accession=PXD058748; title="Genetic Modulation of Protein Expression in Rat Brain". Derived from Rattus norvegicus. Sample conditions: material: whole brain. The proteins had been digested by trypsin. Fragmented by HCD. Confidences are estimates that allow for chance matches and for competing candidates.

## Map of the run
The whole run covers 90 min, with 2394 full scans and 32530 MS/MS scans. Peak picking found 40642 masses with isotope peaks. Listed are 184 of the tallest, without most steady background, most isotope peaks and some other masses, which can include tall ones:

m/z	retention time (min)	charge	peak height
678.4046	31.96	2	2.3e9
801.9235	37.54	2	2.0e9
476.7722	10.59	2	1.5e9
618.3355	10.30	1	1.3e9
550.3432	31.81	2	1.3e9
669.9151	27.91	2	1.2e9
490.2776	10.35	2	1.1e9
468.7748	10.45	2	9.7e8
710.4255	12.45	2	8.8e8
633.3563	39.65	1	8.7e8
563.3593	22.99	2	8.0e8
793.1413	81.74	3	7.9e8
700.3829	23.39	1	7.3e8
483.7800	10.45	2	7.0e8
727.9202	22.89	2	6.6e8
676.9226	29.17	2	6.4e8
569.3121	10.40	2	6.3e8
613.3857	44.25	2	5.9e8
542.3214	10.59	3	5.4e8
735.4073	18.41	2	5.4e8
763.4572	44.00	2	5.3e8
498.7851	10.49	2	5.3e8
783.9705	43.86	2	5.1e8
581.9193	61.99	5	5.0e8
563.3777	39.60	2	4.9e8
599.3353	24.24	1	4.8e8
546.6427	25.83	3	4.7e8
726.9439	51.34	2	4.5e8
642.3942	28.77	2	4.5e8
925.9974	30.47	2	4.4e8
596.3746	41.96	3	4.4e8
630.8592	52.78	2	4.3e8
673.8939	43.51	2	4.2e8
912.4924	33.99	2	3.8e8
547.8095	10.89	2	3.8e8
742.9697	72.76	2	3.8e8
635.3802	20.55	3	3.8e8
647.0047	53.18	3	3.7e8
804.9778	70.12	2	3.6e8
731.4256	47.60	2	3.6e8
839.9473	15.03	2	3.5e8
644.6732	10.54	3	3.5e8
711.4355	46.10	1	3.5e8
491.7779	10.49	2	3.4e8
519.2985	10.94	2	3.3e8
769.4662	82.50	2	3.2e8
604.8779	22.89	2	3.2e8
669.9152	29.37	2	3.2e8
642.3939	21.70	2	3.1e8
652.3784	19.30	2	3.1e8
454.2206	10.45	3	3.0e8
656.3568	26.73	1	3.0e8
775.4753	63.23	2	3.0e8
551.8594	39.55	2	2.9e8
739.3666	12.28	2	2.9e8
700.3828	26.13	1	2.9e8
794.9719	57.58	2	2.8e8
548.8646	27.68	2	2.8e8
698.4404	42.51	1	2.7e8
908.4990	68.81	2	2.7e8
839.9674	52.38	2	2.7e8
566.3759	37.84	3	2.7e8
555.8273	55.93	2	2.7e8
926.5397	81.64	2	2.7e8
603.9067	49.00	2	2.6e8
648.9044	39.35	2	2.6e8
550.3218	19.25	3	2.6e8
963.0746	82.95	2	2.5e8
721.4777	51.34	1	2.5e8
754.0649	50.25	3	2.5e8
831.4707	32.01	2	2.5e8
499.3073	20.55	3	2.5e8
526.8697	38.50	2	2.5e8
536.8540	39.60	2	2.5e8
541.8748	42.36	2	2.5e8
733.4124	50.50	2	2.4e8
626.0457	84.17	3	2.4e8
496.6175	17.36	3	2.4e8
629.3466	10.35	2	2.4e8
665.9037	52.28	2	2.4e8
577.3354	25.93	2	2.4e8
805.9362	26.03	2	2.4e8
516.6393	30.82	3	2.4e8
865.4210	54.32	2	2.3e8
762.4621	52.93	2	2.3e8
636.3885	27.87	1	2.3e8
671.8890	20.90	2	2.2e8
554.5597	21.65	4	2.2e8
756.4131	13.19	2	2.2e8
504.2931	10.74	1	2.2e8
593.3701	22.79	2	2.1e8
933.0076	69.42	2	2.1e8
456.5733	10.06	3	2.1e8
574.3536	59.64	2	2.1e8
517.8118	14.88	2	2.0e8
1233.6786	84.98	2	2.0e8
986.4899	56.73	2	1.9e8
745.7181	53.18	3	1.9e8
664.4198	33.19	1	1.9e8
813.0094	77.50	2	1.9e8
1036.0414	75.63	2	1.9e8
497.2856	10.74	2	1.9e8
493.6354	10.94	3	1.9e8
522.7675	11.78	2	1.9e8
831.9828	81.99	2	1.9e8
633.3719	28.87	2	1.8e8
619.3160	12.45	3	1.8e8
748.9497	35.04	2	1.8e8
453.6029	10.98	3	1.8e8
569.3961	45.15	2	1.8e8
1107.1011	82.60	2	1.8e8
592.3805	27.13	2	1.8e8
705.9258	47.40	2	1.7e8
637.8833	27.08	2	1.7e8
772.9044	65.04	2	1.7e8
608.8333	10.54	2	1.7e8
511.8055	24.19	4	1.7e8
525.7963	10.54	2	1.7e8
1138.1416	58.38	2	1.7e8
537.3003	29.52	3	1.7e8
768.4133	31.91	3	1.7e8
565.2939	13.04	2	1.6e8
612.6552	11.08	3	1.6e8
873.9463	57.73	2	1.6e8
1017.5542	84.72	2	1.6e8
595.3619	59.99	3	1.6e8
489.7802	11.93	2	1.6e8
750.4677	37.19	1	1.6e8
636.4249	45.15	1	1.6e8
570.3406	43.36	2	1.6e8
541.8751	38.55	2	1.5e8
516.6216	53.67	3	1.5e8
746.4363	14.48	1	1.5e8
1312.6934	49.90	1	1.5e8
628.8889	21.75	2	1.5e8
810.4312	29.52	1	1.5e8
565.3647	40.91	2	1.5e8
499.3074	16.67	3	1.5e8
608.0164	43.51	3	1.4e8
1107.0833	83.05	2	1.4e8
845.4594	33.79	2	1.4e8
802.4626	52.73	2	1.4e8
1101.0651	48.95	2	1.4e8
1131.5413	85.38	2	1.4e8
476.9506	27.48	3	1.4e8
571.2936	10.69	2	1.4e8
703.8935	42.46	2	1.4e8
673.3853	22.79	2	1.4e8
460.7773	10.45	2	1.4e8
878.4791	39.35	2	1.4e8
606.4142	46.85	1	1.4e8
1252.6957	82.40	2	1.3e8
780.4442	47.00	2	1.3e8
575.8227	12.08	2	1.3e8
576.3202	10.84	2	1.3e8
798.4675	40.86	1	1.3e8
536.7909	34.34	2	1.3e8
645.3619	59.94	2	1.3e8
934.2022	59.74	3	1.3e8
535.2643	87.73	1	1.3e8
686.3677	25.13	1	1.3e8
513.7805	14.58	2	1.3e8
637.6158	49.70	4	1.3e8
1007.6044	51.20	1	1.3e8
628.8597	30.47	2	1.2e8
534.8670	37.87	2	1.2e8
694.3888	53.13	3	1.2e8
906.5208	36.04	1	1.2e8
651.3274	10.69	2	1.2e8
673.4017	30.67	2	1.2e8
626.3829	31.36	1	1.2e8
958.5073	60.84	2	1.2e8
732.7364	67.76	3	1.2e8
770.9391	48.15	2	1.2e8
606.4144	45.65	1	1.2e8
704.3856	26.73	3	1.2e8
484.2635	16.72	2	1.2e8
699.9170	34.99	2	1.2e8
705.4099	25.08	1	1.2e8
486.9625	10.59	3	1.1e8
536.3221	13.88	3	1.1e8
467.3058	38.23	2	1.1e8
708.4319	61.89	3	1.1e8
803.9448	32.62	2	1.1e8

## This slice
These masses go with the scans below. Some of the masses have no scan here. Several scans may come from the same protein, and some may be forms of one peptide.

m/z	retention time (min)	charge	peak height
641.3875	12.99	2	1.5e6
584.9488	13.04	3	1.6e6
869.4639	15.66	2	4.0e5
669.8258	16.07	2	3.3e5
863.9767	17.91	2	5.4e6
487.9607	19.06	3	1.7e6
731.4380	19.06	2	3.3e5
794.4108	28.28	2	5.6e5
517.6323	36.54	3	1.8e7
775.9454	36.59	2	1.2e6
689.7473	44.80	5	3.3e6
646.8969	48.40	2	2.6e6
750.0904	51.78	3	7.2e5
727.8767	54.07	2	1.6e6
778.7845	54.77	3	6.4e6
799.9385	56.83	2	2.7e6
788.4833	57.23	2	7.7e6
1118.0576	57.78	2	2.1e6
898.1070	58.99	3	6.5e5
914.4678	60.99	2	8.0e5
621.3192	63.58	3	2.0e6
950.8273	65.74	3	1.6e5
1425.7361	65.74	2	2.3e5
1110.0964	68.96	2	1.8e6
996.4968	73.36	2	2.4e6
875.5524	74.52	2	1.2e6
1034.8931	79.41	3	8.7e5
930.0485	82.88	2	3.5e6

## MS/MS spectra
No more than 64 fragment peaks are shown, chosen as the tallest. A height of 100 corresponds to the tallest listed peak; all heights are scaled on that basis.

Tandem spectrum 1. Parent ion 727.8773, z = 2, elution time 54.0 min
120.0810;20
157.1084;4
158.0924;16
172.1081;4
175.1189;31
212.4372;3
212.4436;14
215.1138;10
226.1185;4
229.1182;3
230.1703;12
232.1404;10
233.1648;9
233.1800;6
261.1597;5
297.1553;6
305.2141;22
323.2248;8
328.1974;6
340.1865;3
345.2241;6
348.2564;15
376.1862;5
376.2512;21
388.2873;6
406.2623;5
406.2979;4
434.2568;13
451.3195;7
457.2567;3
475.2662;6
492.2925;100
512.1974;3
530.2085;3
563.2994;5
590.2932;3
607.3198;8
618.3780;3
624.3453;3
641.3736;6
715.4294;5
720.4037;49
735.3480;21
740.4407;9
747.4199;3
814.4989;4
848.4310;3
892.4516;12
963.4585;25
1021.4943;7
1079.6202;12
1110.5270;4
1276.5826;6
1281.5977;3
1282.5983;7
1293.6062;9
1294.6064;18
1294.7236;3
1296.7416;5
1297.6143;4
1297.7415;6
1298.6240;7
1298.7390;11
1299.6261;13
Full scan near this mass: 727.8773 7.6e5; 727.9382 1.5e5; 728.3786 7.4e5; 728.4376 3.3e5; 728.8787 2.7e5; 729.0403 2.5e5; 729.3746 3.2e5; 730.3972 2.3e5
Candidate: [+304.2071]-EEGDLDFLGR
Match confidence: 99%
Protein: RNA binding motif protein 6 (Rbm6, A0A8I6A326)
Fragment assignments:
120.0810	Imm-F
157.1084	y1-H2O
158.0924	y1-NH3
175.1189	y1
215.1138	y2-NH3
229.1182	int. DL
232.1404	y2
233.1648	int. FL-CO
261.1597	int. FL
305.2141	tag ion
328.1974	y3-NH3
345.2241	y3
376.1862	int. LDF
406.2623	a1
434.2568	b1
475.2662	y4-NH3
492.2925	y4
563.2994	b2
590.2932	y5-NH3
607.3198	y5
720.4037	y6
735.3480	b4
848.4310	b5
892.4516	y8
963.4585	b6
1021.4943	y9
1110.5270	b7

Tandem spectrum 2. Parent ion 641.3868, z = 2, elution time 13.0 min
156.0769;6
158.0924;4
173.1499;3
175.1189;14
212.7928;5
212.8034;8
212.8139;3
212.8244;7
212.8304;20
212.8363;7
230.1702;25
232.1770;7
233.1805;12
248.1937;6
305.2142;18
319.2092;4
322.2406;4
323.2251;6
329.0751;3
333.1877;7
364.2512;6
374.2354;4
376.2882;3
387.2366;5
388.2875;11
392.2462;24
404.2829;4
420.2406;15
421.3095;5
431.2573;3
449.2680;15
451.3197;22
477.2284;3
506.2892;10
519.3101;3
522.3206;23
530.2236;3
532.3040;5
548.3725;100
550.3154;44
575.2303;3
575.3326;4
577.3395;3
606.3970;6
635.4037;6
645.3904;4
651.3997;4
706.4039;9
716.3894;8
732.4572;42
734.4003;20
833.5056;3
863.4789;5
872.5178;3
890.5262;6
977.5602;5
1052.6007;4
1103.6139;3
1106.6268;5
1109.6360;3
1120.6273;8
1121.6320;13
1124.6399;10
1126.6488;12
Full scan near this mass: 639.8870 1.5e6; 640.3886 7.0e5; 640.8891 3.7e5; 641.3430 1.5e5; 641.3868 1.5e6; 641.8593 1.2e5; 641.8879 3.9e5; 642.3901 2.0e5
Candidate: [+304.2071]-SGTPSPK[+304.2071]
Match confidence: 95%
Protein: Fibronectin type III and SPRY domain containing 1-like (Fsd1l, A0A0G2JZ60)
Fragment assignments:
305.2142	tag ion
364.2512	a1
392.2462	b1
431.2573	b2-H2O
449.2680	b2
451.3197	y1
522.3206	a3
532.3040	b3-H2O
548.3725	y2
550.3154	b3
635.4037	y3
706.4039	a5
716.3894	b5-H2O
732.4572	y4
734.4003	b5
833.5056	y5
872.5178	y6-H2O
890.5262	y6

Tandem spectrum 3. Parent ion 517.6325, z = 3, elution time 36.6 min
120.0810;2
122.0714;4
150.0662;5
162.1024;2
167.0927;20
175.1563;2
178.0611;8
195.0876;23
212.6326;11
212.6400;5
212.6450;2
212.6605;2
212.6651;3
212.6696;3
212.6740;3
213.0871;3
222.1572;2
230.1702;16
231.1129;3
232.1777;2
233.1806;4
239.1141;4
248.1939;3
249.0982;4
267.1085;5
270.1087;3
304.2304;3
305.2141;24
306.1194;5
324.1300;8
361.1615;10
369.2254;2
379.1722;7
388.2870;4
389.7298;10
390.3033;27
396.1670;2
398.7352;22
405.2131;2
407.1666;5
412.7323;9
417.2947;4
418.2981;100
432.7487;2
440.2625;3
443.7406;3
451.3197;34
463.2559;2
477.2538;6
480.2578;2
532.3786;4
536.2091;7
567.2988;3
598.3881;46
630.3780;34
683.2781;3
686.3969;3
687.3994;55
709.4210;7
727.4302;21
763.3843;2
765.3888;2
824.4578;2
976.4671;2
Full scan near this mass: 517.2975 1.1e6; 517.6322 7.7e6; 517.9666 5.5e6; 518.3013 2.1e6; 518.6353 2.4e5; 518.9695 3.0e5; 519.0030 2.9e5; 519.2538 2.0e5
Candidate: [+304.2071]-LPDGHEFK[+304.2071]
Match confidence: 99%
Protein: Galectin-1 (Lgals1, P11762)
Fragment assignments:
120.0810	Imm-F
167.0927	int. GH-CO
195.0876	int. GH
213.0871	int. PD
239.1141	int. HE-CO
249.0982	int. HE-H2O
267.1085	int. HE
270.1087	int. PDG
305.2141	tag ion
306.1194	int. GHE-H2O
324.1300	int. GHE
390.3033	a1
407.1666	int. PDGH
412.7323	b5^2+
418.2981	b1
432.7487	y4^2+
451.3197	y1
477.2538	b6^2+
536.2091	int. PDGHE
567.2988	y7^2+
598.3881	y2
630.3780	b3
683.2781	int. PDGHEF
687.3994	b4
709.4210	y3-H2O
727.4302	y3
824.4578	b5

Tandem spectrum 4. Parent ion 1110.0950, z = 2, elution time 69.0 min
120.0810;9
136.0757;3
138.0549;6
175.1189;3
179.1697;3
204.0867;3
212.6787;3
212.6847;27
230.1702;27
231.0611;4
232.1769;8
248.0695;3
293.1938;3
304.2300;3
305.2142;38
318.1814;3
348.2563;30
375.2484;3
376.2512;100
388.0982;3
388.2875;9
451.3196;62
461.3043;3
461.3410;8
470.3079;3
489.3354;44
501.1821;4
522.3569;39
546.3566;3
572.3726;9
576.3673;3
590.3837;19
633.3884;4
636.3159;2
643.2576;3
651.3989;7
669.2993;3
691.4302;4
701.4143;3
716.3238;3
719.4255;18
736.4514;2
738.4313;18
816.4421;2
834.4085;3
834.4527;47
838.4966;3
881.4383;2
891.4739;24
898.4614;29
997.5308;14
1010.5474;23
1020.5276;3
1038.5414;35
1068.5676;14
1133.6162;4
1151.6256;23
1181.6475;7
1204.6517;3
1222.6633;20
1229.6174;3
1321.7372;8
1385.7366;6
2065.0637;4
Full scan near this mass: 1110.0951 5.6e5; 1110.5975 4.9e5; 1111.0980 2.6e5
Candidate: [+304.2071]-ALTEDGFLAVC[+57.0215]SEAK[+304.2071]
Match confidence: 99%
Protein: Asparagine synthetase [glutamine-hydrolyzing] (Asns, P49088)
Fragment assignments:
120.0810	Imm-F
248.0695	int. C[+57.0215]S
305.2142	tag ion
318.1814	int. GFL
348.2563	a1
376.2512	b1
451.3196	y1
461.3410	a2
489.3354	b2
522.3569	y2
572.3726	b3-H2O
590.3837	b3
633.3884	y3-H2O
651.3989	y3
691.4302	a4
701.4143	b4-H2O
719.4255	b4
738.4313	y4
816.4421	b5-H2O
834.4527	b5
881.4383	y5-NH3
891.4739	b6
898.4614	y5
997.5308	y6
1010.5474	a7
1020.5276	b7-H2O
1038.5414	b7
1068.5676	y7
1133.6162	b8-H2O
1151.6256	b8
1181.6475	y8
1204.6517	b9-H2O
1222.6633	b9
1321.7372	b10
1385.7366	y10

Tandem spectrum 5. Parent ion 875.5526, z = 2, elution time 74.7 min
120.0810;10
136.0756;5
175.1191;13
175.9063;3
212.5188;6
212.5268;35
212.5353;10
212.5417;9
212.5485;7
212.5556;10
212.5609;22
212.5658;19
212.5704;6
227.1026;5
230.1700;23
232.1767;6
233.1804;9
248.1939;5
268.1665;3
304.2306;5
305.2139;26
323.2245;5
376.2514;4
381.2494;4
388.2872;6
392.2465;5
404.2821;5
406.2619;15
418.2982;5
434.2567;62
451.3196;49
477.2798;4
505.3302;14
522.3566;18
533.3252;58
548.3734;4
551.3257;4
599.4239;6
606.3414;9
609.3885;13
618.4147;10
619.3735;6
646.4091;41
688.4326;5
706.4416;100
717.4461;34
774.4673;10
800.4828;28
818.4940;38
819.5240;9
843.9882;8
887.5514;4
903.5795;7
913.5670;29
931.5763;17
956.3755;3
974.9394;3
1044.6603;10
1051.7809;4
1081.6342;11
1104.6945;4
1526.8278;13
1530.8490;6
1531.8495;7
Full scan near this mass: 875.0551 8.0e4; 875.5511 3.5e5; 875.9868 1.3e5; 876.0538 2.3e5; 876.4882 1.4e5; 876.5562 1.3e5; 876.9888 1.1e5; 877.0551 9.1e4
Candidate: [+304.2071]-EVIATLLPSAK[+304.2071]
Match confidence: 99%
Protein: Motile sperm domain-containing protein 1 (Mospd1, Q5RJS6)
Fragment assignments:
305.2139	tag ion
406.2619	a1
434.2567	b1
451.3196	y1
505.3302	a2
522.3566	y2
533.3252	b2
609.3885	y3
618.4147	a3
646.4091	b3
688.4326	y4-H2O
706.4416	y4
717.4461	b4
800.4828	b5-H2O
818.4940	b5
819.5240	y5
903.5795	a6
913.5670	b6-H2O
931.5763	b6
1044.6603	b7
1104.6945	y8

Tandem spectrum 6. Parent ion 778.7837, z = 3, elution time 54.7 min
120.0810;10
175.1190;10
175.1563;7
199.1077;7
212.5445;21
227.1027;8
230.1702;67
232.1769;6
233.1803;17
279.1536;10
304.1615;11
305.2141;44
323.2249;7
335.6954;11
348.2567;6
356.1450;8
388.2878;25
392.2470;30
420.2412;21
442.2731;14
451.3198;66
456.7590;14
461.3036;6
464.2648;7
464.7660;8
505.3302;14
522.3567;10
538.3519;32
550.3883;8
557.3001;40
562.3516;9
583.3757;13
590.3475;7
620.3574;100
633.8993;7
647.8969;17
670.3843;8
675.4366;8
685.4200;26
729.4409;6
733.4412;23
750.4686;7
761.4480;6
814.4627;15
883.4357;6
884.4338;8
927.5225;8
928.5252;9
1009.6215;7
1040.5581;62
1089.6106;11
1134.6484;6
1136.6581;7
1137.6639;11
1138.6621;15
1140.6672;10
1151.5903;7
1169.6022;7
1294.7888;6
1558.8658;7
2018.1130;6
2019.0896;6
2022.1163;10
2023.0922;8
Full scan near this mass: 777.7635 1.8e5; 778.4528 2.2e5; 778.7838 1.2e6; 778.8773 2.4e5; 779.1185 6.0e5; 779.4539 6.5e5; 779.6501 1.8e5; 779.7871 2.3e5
Candidate: [+304.2071]-SLDIK[+304.2071]EPEEFSK[+304.2071]
Match confidence: 99%
Protein: Fibronectin type III and SPRY domain containing 1-like (Fsd1l, A0A0G2JZ60)
Fragment assignments:
120.0810	Imm-F
199.1077	int. EP-CO
227.1027	int. EP
305.2141	tag ion
356.1450	int. EPE
392.2470	b1
451.3198	y1
505.3302	b2
538.3519	y2
562.3516	int. K[+304.2071]E
583.3757	b5^2+
620.3574	b3
647.8969	b6^2+
675.4366	int. IK[+304.2071]E
685.4200	y3
733.4412	b4
814.4627	y4
1040.5581	y6
1151.5903	y7-H2O
1169.6022	y7
1294.7888	b6

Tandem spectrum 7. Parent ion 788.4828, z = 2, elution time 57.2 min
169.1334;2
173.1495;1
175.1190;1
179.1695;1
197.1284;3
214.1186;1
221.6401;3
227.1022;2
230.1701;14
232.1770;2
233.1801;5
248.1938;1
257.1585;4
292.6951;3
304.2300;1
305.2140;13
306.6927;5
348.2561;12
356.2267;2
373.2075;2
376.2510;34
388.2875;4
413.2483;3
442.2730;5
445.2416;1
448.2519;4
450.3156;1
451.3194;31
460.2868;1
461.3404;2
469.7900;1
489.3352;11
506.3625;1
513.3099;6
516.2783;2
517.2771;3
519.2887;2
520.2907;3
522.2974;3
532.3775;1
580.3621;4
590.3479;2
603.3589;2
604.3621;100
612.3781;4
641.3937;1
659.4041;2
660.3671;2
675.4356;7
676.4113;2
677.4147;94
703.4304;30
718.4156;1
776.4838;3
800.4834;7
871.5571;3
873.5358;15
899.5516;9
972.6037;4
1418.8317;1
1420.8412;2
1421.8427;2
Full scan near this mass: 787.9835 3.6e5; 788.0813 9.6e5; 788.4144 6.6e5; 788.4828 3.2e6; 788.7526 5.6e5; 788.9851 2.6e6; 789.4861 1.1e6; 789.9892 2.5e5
Candidate: [+304.2071]-ALDVPVPEK[+304.2071]
Match confidence: 99%
Protein: Fibronectin type III and SPRY domain containing 1-like (Fsd1l, A0A0G2JZ60)
Fragment assignments:
169.1334	int. VP-CO
197.1284	int. VP
227.1022	int. PE
305.2140	tag ion
348.2561	a1
376.2510	b1
451.3194	y1
461.3404	a2
489.3352	b2
580.3621	y2
604.3621	b3
659.4041	y3-H2O
675.4356	a4
677.4147	y3
703.4304	b4
776.4838	y4
800.4834	b5
871.5571	a6
873.5358	y5
899.5516	b6
972.6037	y6

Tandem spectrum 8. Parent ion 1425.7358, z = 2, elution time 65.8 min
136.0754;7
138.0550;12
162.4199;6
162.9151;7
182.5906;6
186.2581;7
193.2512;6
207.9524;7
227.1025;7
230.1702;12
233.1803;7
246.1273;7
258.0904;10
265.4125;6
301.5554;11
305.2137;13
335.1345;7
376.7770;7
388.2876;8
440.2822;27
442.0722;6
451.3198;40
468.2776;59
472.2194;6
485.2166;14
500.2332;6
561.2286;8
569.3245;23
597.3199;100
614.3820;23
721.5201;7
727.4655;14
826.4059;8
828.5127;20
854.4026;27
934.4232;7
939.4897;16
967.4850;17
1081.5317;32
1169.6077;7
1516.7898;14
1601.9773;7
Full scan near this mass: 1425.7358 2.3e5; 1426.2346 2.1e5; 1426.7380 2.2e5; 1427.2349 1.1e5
Candidate: [+304.2071]-YEPC[+57.0215]LNPGVPENGYQTLYK[+304.2071]
Match confidence: 99%
Protein: Seizure 6-like protein 2 (Sez6l2, A6I9J3)
Fragment assignments:
136.0754	Imm-Y
227.1025	int. EP
258.0904	int. PC[+57.0215]
305.2137	tag ion
335.1345	int. NGY
440.2822	a1
451.3198	y1
468.2776	b1
485.2166	int. PC[+57.0215]LN
561.2286	int. PENGY
569.3245	a2
597.3199	b2
614.3820	y2
727.4655	y3
826.4059	a4
828.5127	y4
854.4026	b4
939.4897	a5
967.4850	b5
1081.5317	b6
1516.7898	y10

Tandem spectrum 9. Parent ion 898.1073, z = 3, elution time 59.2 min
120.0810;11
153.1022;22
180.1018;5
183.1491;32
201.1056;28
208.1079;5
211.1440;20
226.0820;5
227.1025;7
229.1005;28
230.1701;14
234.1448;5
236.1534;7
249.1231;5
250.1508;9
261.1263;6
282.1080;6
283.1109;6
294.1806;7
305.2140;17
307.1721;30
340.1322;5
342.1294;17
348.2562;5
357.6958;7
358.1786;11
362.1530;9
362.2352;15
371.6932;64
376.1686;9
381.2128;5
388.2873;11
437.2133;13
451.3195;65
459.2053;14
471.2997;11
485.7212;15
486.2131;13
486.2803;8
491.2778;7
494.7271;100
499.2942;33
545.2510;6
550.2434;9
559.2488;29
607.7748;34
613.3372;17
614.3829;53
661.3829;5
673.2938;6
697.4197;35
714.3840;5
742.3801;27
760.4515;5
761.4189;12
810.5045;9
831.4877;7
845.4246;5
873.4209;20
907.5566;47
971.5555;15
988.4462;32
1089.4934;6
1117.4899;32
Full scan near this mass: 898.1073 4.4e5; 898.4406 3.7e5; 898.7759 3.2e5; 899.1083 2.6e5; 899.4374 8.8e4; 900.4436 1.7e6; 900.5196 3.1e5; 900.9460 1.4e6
Candidate: [+304.2071]-GHNEMDEPMFTQPLM[+15.9949]YK[+304.2071]
Match confidence: 99%
Protein: 2-oxoglutarate dehydrogenase complex component E1 (Ogdh, Q5XI78) (or a close relative)
Fragment assignments:
120.0810	Imm-F
183.1491	int. PL-CO
201.1056	int. PM-CO
211.1440	int. PL
227.1025	int. EP
229.1005	int. PM
249.1231	int. FT
250.1508	b2^2+
261.1263	int. LM[+15.9949]
305.2140	tag ion
307.1721	b3^2+
342.1294	int. DEP
358.1786	int. PLM[+15.9949]
362.2352	b1
371.6932	b4^2+
376.1686	int. PMF
381.2128	y3^2+
437.2133	b5^2+
451.3195	y1
471.2997	a2
485.7212	b6-H2O^2+
486.2131	b6-NH3^2+
486.2803	y5^2+
494.7271	b6^2+
499.2942	b2
550.2434	b7-H2O^2+
559.2488	b7^2+
607.7748	b8^2+
613.3372	b3
614.3829	y2
673.2938	b9^2+
697.4197	y3-CH4SO
714.3840	a4
742.3801	b4
761.4189	y3
810.5045	y4-CH4SO
845.4246	a5
873.4209	b5
907.5566	y5-CH4SO
971.5555	y5
988.4462	b6
1089.4934	a7
1117.4899	b7

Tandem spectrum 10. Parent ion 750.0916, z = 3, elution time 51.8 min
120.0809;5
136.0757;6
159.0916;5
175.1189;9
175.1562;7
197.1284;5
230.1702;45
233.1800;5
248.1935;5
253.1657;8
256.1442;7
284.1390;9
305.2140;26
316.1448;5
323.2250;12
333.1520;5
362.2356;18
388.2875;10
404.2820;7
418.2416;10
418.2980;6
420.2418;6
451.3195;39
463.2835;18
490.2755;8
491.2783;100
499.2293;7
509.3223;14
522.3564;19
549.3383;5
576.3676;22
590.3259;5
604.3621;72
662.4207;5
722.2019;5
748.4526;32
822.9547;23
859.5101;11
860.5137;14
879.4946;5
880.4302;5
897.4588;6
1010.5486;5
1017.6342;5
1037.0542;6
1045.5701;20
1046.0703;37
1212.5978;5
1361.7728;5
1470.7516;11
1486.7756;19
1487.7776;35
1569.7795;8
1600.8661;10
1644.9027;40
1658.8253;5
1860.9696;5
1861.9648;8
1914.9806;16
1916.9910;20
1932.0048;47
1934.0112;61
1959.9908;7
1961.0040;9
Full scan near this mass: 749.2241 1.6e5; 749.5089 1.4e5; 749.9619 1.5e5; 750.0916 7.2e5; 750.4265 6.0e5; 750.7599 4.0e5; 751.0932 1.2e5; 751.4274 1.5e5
Candidate: [+304.2071]-GEIPWSQELRPEAK[+304.2071]
Match confidence: 99%
Protein: 3-phosphoinositide-dependent protein kinase 1 (Pdpk1, O55173)
Fragment assignments:
159.0916	Imm-W
253.1657	y2-NH3^2+
256.1442	int. PW-CO
284.1390	int. PW
305.2140	tag ion
362.2356	b1
451.3195	y1
463.2835	a2
491.2783	b2
499.2293	int. PWSQ
509.3223	y6^2+
522.3564	y2
576.3676	a3
604.3621	b3
748.4526	y4
822.9547	y11^2+
879.4946	y12^2+
1017.6342	y6
1361.7728	y9
1644.9027	y11

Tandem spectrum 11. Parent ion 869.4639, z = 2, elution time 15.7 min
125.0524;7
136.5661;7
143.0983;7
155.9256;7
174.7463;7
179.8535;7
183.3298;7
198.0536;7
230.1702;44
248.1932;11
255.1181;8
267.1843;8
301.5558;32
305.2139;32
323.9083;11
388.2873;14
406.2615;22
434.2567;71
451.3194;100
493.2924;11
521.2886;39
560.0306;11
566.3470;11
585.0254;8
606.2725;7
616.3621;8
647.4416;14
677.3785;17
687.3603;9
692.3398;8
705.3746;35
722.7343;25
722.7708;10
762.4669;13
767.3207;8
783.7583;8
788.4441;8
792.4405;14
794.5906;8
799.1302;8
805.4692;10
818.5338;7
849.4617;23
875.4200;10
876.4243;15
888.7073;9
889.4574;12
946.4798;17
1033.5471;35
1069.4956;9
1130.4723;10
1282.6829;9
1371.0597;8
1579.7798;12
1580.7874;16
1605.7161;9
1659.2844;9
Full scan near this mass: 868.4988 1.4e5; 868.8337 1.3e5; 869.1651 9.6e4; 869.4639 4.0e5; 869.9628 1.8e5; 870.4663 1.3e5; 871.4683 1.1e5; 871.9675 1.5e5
Candidate: [+304.2071]-ESPSPSGPEDK[+304.2071]
Match confidence: 99%
Protein: MAP7 domain containing 1 (Map7d1, A0A8I6AMK3)
Fragment assignments:
305.2139	tag ion
406.2615	a1
434.2567	b1
451.3194	y1
493.2924	a2
521.2886	b2
566.3470	y2
677.3785	y3-H2O
687.3603	b4-H2O
705.3746	b4
792.4405	y4
849.4617	y5
889.4574	b6
946.4798	b7
1033.5471	y7

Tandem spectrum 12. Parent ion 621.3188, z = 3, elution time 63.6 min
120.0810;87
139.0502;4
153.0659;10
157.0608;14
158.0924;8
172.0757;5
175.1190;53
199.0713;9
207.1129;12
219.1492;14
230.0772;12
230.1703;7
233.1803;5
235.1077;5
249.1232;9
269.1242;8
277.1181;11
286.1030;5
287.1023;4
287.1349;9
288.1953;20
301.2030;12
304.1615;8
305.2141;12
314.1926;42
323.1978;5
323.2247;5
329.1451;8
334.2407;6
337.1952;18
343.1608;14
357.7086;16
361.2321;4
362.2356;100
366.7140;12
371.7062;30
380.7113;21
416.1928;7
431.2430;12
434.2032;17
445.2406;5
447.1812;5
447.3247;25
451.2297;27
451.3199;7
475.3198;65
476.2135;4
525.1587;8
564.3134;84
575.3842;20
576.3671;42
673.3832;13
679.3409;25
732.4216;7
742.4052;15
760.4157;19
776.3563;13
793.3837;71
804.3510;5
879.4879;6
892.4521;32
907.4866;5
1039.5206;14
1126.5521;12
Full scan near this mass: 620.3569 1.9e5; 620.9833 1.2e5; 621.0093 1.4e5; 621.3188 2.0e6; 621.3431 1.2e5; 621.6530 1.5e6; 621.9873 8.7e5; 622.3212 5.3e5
Candidate: [+304.2071]-GIM[+15.9949]NSFVNDIFER
Match confidence: 99%
Protein: Histone H2B type 1 (Q00715)
Fragment assignments:
120.0810	Imm-F
158.0924	y1-NH3
175.1190	y1
207.1129	int. SF-CO
230.0772	int. ND
235.1077	int. SF
249.1232	int. FE-CO
277.1181	int. FE
287.1349	y2-NH3
304.1615	y2
305.2141	tag ion
329.1451	int. VND
334.2407	a1
343.1608	int. NDI
362.2356	b1
434.2032	y3-NH3
447.3247	a2
451.2297	y3
475.3198	b2
476.2135	int. FVND
564.3134	y4
679.3409	y5
776.3563	y6-NH3
793.3837	y6
892.4521	y7
1039.5206	y8
1126.5521	y9

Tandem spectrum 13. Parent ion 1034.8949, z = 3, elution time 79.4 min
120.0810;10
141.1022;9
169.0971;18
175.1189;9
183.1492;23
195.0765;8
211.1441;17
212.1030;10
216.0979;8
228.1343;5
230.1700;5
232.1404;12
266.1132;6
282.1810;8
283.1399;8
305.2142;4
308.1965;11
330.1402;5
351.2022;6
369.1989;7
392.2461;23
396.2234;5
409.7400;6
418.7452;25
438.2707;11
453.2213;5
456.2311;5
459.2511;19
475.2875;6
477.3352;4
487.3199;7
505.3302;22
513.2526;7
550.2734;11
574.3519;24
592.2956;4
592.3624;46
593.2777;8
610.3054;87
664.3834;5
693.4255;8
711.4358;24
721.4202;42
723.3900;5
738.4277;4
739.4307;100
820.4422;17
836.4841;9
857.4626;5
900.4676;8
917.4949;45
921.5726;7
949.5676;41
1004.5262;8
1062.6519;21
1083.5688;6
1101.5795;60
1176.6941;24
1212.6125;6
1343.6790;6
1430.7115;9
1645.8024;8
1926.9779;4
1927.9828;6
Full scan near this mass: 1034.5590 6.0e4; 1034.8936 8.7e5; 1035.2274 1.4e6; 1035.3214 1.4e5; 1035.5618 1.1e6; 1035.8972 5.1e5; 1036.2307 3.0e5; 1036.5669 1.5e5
Candidate: [+304.2071]-SLSFPILNPALSQSNQPSPPLPGSHGR
Match confidence: 99%
Protein: Ring finger protein 214 (Rnf214, D4A3V4)
Fragment assignments:
120.0810	Imm-F
141.1022	int. PA-CO
169.0971	int. PA
175.1189	y1
183.1492	int. PI-CO
211.1441	int. PI
212.1030	int. NP
216.0979	int. SQ
228.1343	int. LN
232.1404	y2
282.1810	int. PAL
283.1399	int. NPA
305.2142	tag ion
308.1965	int. PPL
330.1402	int. QSN
369.1989	y3
392.2461	b1
396.2234	int. LNPA
438.2707	int. PILN
456.2311	y4
459.2511	y9^2+
477.3352	a2
487.3199	b2-H2O
505.3302	b2
513.2526	y5
574.3519	b3-H2O
592.2956	y6-H2O
592.3624	b3
593.2777	y6-NH3
610.3054	y6
711.4358	a4
721.4202	b4-H2O
723.3900	y7
739.4307	b4
820.4422	y8
836.4841	b5
900.4676	y9-NH3
917.4949	y9
921.5726	a6
949.5676	b6
1004.5262	y10
1062.6519	b7
1083.5688	y11-H2O
1101.5795	y11
1176.6941	b8
1212.6125	y12-NH3
1343.6790	y13
1430.7115	y14
1645.8024	y16
1926.9779	y19
1927.9828	y19 isotope

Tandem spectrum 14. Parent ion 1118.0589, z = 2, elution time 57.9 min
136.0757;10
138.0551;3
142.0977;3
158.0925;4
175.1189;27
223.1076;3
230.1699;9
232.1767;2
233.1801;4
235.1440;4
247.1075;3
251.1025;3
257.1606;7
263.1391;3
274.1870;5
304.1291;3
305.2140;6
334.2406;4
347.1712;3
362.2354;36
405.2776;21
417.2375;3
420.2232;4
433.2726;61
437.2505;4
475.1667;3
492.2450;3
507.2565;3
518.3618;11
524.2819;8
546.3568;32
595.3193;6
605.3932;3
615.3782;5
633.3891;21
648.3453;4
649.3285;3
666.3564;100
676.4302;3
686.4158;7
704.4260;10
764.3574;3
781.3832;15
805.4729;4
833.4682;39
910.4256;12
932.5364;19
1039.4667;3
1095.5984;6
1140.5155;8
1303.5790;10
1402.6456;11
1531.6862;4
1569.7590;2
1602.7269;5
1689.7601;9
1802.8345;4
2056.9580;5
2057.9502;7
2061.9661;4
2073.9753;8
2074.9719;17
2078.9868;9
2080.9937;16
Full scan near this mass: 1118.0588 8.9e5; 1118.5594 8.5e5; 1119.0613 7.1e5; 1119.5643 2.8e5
Candidate: [+304.2071]-GAISAEVYTEEDAASYVR
Match confidence: 99%
Protein: cAMP-dependent protein kinase type I-alpha regulatory subunit (Prkar1a, P09456)
Fragment assignments:
136.0757	Imm-Y
158.0925	y1-NH3
175.1189	y1
223.1076	int. SY-CO
235.1440	int. VY-CO
251.1025	int. SY
257.1606	y2-NH3
263.1391	int. VY
274.1870	y2
305.2140	tag ion
334.2406	a1
362.2354	b1
405.2776	a2
420.2232	y3-NH3
433.2726	b2
437.2505	y3
475.1667	int. TEED
507.2565	y4-NH3
518.3618	a3
524.2819	y4
546.3568	b3
595.3193	y5
605.3932	a4
615.3782	b4-H2O
633.3891	b4
648.3453	y6-H2O
649.3285	y6-NH3
666.3564	y6
676.4302	a5
686.4158	b5-H2O
704.4260	b5
764.3574	y7-NH3
781.3832	y7
805.4729	a6
833.4682	b6
910.4256	y8
932.5364	b7
1039.4667	y9
1095.5984	b8
1140.5155	y10
1303.5790	y11
1402.6456	y12
1531.6862	y13
1569.7590	b12
1602.7269	y14
1689.7601	y15
1802.8345	y16

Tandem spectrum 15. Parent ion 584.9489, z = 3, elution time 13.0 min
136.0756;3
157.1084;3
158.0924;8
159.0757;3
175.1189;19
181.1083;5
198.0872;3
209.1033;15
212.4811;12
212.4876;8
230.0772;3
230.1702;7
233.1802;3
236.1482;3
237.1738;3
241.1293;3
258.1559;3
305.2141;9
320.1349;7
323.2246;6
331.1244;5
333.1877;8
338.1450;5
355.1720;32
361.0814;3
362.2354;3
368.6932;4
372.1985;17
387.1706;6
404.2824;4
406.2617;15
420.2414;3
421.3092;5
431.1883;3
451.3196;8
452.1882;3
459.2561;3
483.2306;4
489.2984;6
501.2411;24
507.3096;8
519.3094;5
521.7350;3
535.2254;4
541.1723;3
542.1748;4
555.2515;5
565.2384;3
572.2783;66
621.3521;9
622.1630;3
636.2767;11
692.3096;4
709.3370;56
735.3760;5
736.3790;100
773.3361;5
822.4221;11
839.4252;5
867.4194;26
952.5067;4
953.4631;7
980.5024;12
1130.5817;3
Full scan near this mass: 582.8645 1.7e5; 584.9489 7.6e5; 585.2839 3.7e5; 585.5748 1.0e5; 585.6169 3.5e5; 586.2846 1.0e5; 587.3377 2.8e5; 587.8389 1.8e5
Candidate: [+304.2071]-TTNDMIHAENM[+15.9949]R
Match confidence: 99%
Protein: Moesin (Msn, O35763)
Fragment assignments:
157.1084	y1-H2O
158.0924	y1-NH3
175.1189	y1
258.1559	y2-CH4SO
305.2141	tag ion
320.1349	int. HAE-H2O
331.1244	int. TND
338.1450	int. HAE
355.1720	y6-CH4SO^2+
372.1985	y3-CH4SO
387.1706	y6^2+
406.2617	b1
452.1882	int. HAEN
489.2984	b2-H2O
501.2411	y4-CH4SO
507.3096	b2
565.2384	y4
572.2783	y5-CH4SO
621.3521	b3
636.2767	y5
709.3370	y6-CH4SO
736.3790	b4
773.3361	y6
822.4221	y7-CH4SO
839.4252	a5
867.4194	b5
952.5067	a6
953.4631	y8-CH4SO
980.5024	b6

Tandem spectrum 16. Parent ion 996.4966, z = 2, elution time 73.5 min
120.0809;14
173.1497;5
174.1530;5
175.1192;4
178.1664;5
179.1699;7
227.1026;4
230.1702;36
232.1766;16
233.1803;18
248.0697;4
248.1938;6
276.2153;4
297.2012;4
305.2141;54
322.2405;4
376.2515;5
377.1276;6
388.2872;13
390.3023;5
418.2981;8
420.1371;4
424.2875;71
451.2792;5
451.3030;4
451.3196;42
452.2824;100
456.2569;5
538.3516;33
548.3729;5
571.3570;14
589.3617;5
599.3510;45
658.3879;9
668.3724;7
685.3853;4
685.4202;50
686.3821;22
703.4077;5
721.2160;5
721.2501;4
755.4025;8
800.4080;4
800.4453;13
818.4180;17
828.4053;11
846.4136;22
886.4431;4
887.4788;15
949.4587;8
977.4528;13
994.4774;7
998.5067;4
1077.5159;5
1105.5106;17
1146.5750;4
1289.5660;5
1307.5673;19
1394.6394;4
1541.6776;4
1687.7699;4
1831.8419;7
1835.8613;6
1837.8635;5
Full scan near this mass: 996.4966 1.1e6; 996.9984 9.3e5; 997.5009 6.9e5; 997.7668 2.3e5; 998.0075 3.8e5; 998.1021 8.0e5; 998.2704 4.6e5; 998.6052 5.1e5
Candidate: [+304.2071]-FFSC[+57.0215]MQSDFSK[+304.2071]
Match confidence: 99%
Protein: NAD-dependent protein deacetylase sirtuin-2 (Sirt2, Q5RJQ4)
Fragment assignments:
120.0809	Imm-F
248.0697	int. SC[+57.0215]
305.2141	tag ion
420.1371	int. C[+57.0215]MQ
424.2875	a1
451.3196	y1
452.2824	b1
538.3516	y2
571.3570	a2
599.3510	b2
658.3879	a3
668.3724	b3-H2O
685.4202	y3
686.3821	b3
800.4453	y4
818.4180	a4
828.4053	b4-H2O
846.4136	b4
887.4788	y5
949.4587	a5
977.4528	b5
998.5067	y6-NH3
1077.5159	a6
1105.5106	b6
1146.5750	y7
1289.5660	b8-H2O
1307.5673	b8
1541.6776	b10

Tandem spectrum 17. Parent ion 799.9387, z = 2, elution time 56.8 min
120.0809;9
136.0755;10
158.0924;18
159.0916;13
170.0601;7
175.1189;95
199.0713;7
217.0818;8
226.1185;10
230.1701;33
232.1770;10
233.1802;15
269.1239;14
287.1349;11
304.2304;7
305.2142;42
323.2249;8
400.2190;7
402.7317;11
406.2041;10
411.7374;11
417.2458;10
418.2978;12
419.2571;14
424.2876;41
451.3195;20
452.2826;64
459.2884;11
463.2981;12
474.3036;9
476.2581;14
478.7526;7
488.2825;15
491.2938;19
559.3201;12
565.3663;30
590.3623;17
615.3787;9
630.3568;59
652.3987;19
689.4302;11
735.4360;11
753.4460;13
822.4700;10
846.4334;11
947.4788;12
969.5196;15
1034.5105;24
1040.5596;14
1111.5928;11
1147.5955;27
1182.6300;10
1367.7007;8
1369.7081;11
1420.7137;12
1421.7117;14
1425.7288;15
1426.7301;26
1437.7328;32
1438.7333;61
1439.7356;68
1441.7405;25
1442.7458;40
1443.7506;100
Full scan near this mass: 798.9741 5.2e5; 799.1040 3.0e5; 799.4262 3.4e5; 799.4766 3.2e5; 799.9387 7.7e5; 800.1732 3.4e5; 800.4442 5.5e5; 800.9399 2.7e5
Candidate: [+304.2071]-FLSTSEAAALER
Match confidence: 99%
Protein: YjeF N-terminal domain containing 3 (Yjefn3, F1M695)
Fragment assignments:
120.0809	Imm-F
158.0924	y1-NH3
175.1189	y1
199.0713	int. SE-H2O
217.0818	int. SE
287.1349	y2-NH3
305.2142	tag ion
400.2190	y3-NH3
417.2458	y3
424.2876	a1
452.2826	b1
488.2825	y4
559.3201	y5
565.3663	b2
630.3568	y6
652.3987	b3
735.4360	b4-H2O
753.4460	b4
822.4700	b5-H2O
846.4334	y8
947.4788	y9
969.5196	b6
1034.5105	y10
1040.5596	b7
1111.5928	b8
1147.5955	y11
1182.6300	b9

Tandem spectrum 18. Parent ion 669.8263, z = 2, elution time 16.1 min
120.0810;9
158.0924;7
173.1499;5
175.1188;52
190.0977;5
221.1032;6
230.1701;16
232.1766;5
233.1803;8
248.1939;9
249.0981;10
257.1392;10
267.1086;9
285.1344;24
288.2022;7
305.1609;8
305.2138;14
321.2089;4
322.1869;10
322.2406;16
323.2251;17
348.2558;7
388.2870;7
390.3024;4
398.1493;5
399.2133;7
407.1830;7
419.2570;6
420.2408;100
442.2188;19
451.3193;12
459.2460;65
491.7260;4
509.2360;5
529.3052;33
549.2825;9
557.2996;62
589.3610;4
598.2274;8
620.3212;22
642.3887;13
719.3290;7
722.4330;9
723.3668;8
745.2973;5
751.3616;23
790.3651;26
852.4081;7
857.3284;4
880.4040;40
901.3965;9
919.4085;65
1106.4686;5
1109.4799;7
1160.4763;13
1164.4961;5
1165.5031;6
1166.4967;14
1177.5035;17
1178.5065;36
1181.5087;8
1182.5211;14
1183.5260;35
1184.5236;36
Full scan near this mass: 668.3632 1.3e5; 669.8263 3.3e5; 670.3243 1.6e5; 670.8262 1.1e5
Candidate: [+304.2071]-DEAMEHFR
Match confidence: 99%
Protein: Complex I intermediate-associated protein 30, mitochondrial (Ndufaf1, A6HPG9)
Fragment assignments:
120.0810	Imm-F
158.0924	y1-NH3
175.1188	y1
249.0981	int. EH-H2O
257.1392	int. HF-CO
267.1086	int. EH
285.1344	int. HF
305.1609	y2-NH3
305.2138	tag ion
322.1869	y2
398.1493	int. MEH
420.2408	b1
442.2188	y3-NH3
459.2460	y3
509.2360	b6^2+
549.2825	b2
620.3212	b3
719.3290	y5
723.3668	a4
751.3616	b4
790.3651	y6
852.4081	a5
880.4040	b5
901.3965	y7-H2O
919.4085	y7

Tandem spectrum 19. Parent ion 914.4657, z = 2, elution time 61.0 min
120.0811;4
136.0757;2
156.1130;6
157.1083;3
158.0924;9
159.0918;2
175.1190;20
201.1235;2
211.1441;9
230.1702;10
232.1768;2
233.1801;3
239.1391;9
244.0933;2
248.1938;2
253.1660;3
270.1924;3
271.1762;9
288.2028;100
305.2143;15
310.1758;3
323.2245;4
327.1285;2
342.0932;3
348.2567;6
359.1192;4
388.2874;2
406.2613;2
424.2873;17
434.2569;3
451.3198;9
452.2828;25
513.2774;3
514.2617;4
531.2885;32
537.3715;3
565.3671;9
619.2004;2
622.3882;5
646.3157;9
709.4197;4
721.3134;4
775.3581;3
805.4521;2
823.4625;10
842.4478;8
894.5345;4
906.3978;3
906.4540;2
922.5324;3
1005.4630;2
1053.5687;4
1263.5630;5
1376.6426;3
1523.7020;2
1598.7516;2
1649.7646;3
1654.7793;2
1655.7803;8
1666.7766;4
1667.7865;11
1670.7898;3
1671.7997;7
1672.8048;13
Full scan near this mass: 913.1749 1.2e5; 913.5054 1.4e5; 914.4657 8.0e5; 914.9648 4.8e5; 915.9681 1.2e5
Candidate: [+304.2071]-FLGSNVMEDQDLR
Match confidence: 99%
Protein: Ankyrin repeat and sterile alpha motif domain containing 1A (Anks1a, A0A8I6AJG9)
Fragment assignments:
120.0811	Imm-F
157.1083	y1-H2O
158.0924	y1-NH3
175.1190	y1
244.0933	int. DQ
270.1924	y2-H2O
271.1762	y2-NH3
288.2028	y2
305.2143	tag ion
359.1192	int. DQD
424.2873	a1
452.2828	b1
513.2774	y4-H2O
514.2617	y4-NH3
531.2885	y4
537.3715	a2
565.3671	b2
622.3882	b3
646.3157	y5
709.4197	b4
775.3581	y6
805.4521	b5-H2O
823.4625	b5
894.5345	a6
906.3978	y7
922.5324	b6
1005.4630	y8
1053.5687	b7
1263.5630	y11
1376.6426	y12
1523.7020	b11-NH3

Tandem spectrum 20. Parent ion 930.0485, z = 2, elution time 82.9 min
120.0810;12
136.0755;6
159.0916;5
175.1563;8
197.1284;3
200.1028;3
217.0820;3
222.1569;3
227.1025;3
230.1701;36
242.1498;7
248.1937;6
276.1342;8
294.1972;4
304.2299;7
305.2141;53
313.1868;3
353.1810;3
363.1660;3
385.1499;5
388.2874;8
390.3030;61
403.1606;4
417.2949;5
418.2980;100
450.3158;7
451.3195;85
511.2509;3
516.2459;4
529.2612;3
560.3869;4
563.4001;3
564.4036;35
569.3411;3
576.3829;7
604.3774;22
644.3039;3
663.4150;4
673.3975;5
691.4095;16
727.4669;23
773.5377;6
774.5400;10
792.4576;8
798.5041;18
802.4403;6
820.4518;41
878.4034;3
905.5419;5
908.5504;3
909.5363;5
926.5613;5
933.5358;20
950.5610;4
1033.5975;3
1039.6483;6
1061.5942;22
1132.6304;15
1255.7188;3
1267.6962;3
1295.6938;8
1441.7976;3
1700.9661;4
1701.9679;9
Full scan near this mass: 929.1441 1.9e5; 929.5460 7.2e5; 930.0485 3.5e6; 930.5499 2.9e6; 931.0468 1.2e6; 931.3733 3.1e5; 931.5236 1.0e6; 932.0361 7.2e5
Candidate: [+304.2071]-IWSELQAYIK[+304.2071]
Match confidence: 99%
Protein: Adenylyl cyclase-associated protein 2 (Cap2, P52481)
Fragment assignments:
136.0755	Imm-Y
159.0916	Imm-W
200.1028	int. QA
217.0820	int. SE
242.1498	int. LQ
305.2141	tag ion
313.1868	int. LQA
363.1660	int. QAY
385.1499	int. WSE-H2O
390.3030	a1
403.1606	int. WSE
418.2980	b1
451.3195	y1
516.2459	int. WSEL
564.4036	y2
576.3829	a2
604.3774	b2
663.4150	a3
673.3975	b3-H2O
691.4095	b3
727.4669	y3
792.4576	a4
798.5041	y4
802.4403	b4-H2O
820.4518	b4
905.5419	a5
909.5363	y5-NH3
926.5613	y5
933.5358	b5
1033.5975	a6
1039.6483	y6
1061.5942	b6
1132.6304	b7
1255.7188	y8
1267.6962	a8
1295.6938	b8
1441.7976	y9

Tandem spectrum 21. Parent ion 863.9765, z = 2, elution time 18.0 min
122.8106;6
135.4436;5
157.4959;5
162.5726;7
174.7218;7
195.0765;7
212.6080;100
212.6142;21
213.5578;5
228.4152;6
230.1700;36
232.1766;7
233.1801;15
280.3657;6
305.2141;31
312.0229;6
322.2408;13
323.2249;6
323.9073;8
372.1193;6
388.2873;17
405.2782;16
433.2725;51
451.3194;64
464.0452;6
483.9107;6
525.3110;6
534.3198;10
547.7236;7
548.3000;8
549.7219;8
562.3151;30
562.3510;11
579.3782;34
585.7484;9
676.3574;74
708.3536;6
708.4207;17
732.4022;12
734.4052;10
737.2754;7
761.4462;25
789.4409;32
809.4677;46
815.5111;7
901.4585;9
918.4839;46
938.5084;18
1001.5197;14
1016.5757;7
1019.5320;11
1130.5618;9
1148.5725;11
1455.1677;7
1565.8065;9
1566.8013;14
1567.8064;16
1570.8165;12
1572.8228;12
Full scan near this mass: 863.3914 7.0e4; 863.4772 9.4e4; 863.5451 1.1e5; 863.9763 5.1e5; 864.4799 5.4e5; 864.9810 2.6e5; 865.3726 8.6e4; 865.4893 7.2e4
Candidate: [+304.2071]-QENIETEQK[+304.2071]
Match confidence: 99%
Protein: Kinesin heavy chain isoform 5A (Kif5a, Q6QLM7)
Fragment assignments:
305.2141	tag ion
405.2782	a1
433.2725	b1
451.3194	y1
534.3198	a2
562.3151	b2
562.3510	y2-NH3
579.3782	y2
676.3574	b3
708.4207	y3
761.4462	a4
789.4409	b4
809.4677	y4
901.4585	b5-NH3
918.4839	b5
938.5084	y5
1001.5197	b6-H2O
1019.5320	b6
1130.5618	b7-H2O
1148.5725	b7

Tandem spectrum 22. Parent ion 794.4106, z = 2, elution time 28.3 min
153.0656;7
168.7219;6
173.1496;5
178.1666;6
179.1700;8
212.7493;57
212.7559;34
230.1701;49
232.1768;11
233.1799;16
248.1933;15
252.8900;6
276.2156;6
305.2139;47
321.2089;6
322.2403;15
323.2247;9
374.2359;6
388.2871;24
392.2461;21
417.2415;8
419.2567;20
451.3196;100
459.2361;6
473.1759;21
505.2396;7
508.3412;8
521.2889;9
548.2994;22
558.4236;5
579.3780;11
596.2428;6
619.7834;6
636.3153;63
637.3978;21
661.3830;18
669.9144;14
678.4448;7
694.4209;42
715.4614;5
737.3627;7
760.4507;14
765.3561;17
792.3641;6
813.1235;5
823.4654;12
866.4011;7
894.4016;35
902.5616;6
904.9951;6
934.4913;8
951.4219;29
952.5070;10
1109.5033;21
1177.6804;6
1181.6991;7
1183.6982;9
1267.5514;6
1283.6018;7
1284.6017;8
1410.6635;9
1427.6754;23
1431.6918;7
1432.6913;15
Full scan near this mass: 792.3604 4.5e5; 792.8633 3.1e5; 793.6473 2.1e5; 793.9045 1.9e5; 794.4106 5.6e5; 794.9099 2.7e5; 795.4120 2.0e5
Candidate: [+304.2071]-SEDEEGWK[+304.2071]
Match confidence: 99%
Protein: Gem-associated protein 2 (Gemin2, Q9QZP1)
Fragment assignments:
305.2139	tag ion
392.2461	b1
451.3196	y1
521.2889	b2
636.3153	b3
637.3978	y2
694.4209	y3
737.3627	a4
765.3561	b4
823.4654	y4
866.4011	a5
894.4016	b5
934.4913	y5-H2O
951.4219	b6
952.5070	y5

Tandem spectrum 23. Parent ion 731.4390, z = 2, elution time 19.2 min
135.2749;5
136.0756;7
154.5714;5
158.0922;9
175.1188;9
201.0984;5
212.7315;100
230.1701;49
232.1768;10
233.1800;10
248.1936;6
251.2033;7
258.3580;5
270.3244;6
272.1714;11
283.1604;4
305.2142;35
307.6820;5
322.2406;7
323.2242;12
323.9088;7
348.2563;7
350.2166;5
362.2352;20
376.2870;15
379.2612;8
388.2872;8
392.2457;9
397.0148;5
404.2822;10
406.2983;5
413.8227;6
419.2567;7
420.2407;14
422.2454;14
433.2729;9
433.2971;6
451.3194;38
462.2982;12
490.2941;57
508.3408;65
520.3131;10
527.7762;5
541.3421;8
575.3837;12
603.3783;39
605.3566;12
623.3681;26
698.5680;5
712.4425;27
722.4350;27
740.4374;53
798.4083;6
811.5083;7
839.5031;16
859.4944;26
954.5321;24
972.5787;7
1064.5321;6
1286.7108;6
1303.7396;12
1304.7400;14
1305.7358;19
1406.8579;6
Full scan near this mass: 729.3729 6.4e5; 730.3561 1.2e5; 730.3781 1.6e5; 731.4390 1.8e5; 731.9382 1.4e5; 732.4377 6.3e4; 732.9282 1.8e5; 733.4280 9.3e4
Candidate: [+304.2071]-GQLHVDGK[+304.2071]
Match confidence: 99%
Protein: Phosphoribosylformylglycinamidine synthase (Pfas, D4AB17)
Fragment assignments:
305.2142	tag ion
350.2166	int. LHV
362.2352	b1
451.3194	y1
462.2982	a2
490.2941	b2
508.3408	y2
575.3837	a3
603.3783	b3
605.3566	y3-H2O
623.3681	y3
712.4425	a4
722.4350	y4
740.4374	b4
811.5083	a5
839.5031	b5
859.4944	y5
954.5321	b6
972.5787	y6

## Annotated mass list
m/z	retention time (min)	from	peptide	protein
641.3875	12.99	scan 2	[+304.2071]-SGTPSPK[+304.2071]	Fsd1l
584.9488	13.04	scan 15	[+304.2071]-TTNDMIHAENM[+15.9949]R	Msn
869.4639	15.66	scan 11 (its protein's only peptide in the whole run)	[+304.2071]-ESPSPSGPEDK[+304.2071]	Map7d1 (rests on one peptide)
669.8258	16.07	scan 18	[+304.2071]-DEAMEHFR	Ndufaf1
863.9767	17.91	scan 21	[+304.2071]-QENIETEQK[+304.2071]	Kif5a
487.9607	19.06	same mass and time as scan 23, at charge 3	[+304.2071]-GQLHVDGK[+304.2071]	Pfas
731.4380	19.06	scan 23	[+304.2071]-GQLHVDGK[+304.2071]	Pfas
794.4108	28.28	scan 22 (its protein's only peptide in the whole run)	[+304.2071]-SEDEEGWK[+304.2071]	Gemin2 (rests on one peptide)
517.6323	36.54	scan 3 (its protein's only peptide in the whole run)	[+304.2071]-LPDGHEFK[+304.2071]	Lgals1 (rests on one peptide)
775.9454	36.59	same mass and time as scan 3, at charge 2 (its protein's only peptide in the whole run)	[+304.2071]-LPDGHEFK[+304.2071]	Lgals1 (rests on one peptide)
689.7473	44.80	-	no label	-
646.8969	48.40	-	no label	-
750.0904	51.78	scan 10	[+304.2071]-GEIPWSQELRPEAK[+304.2071]	Pdpk1
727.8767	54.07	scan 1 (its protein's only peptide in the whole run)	[+304.2071]-EEGDLDFLGR	Rbm6 (rests on one peptide)
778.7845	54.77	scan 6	[+304.2071]-SLDIK[+304.2071]EPEEFSK[+304.2071]	Fsd1l
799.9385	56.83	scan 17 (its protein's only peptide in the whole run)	[+304.2071]-FLSTSEAAALER	Yjefn3 (rests on one peptide)
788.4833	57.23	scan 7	[+304.2071]-ALDVPVPEK[+304.2071]	Fsd1l
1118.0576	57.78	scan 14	[+304.2071]-GAISAEVYTEEDAASYVR	Prkar1a
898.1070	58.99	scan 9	[+304.2071]-GHNEMDEPMFTQPLM[+15.9949]YK[+304.2071]	Ogdh (or a close relative)
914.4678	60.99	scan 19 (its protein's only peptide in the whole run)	[+304.2071]-FLGSNVMEDQDLR	Anks1a (rests on one peptide)
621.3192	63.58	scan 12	[+304.2071]-GIM[+15.9949]NSFVNDIFER	Histone H2B type 1 (Q00715)
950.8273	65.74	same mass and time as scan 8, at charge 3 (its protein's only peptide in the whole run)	[+304.2071]-YEPC[+57.0215]LNPGVPENGYQTLYK[+304.2071]	Sez6l2 (rests on one peptide)
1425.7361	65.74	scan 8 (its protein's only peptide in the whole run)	[+304.2071]-YEPC[+57.0215]LNPGVPENGYQTLYK[+304.2071]	Sez6l2 (rests on one peptide)
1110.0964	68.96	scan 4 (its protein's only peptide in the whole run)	[+304.2071]-ALTEDGFLAVC[+57.0215]SEAK[+304.2071]	Asns (rests on one peptide)
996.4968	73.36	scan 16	[+304.2071]-FFSC[+57.0215]MQSDFSK[+304.2071]	Sirt2
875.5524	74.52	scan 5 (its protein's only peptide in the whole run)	[+304.2071]-EVIATLLPSAK[+304.2071]	Mospd1 (rests on one peptide)
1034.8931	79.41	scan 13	[+304.2071]-SLSFPILNPALSQSNQPSPPLPGSHGR	Rnf214
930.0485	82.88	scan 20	[+304.2071]-IWSELQAYIK[+304.2071]	Cap2

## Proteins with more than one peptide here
- Scans 2, 6 and 7: 3 peptides of Fibronectin type III and SPRY domain containing 1-like (Fsd1l, A0A0G2JZ60). These scans cover residues 104-115, 322-328 and 421-429 of its 508 residues.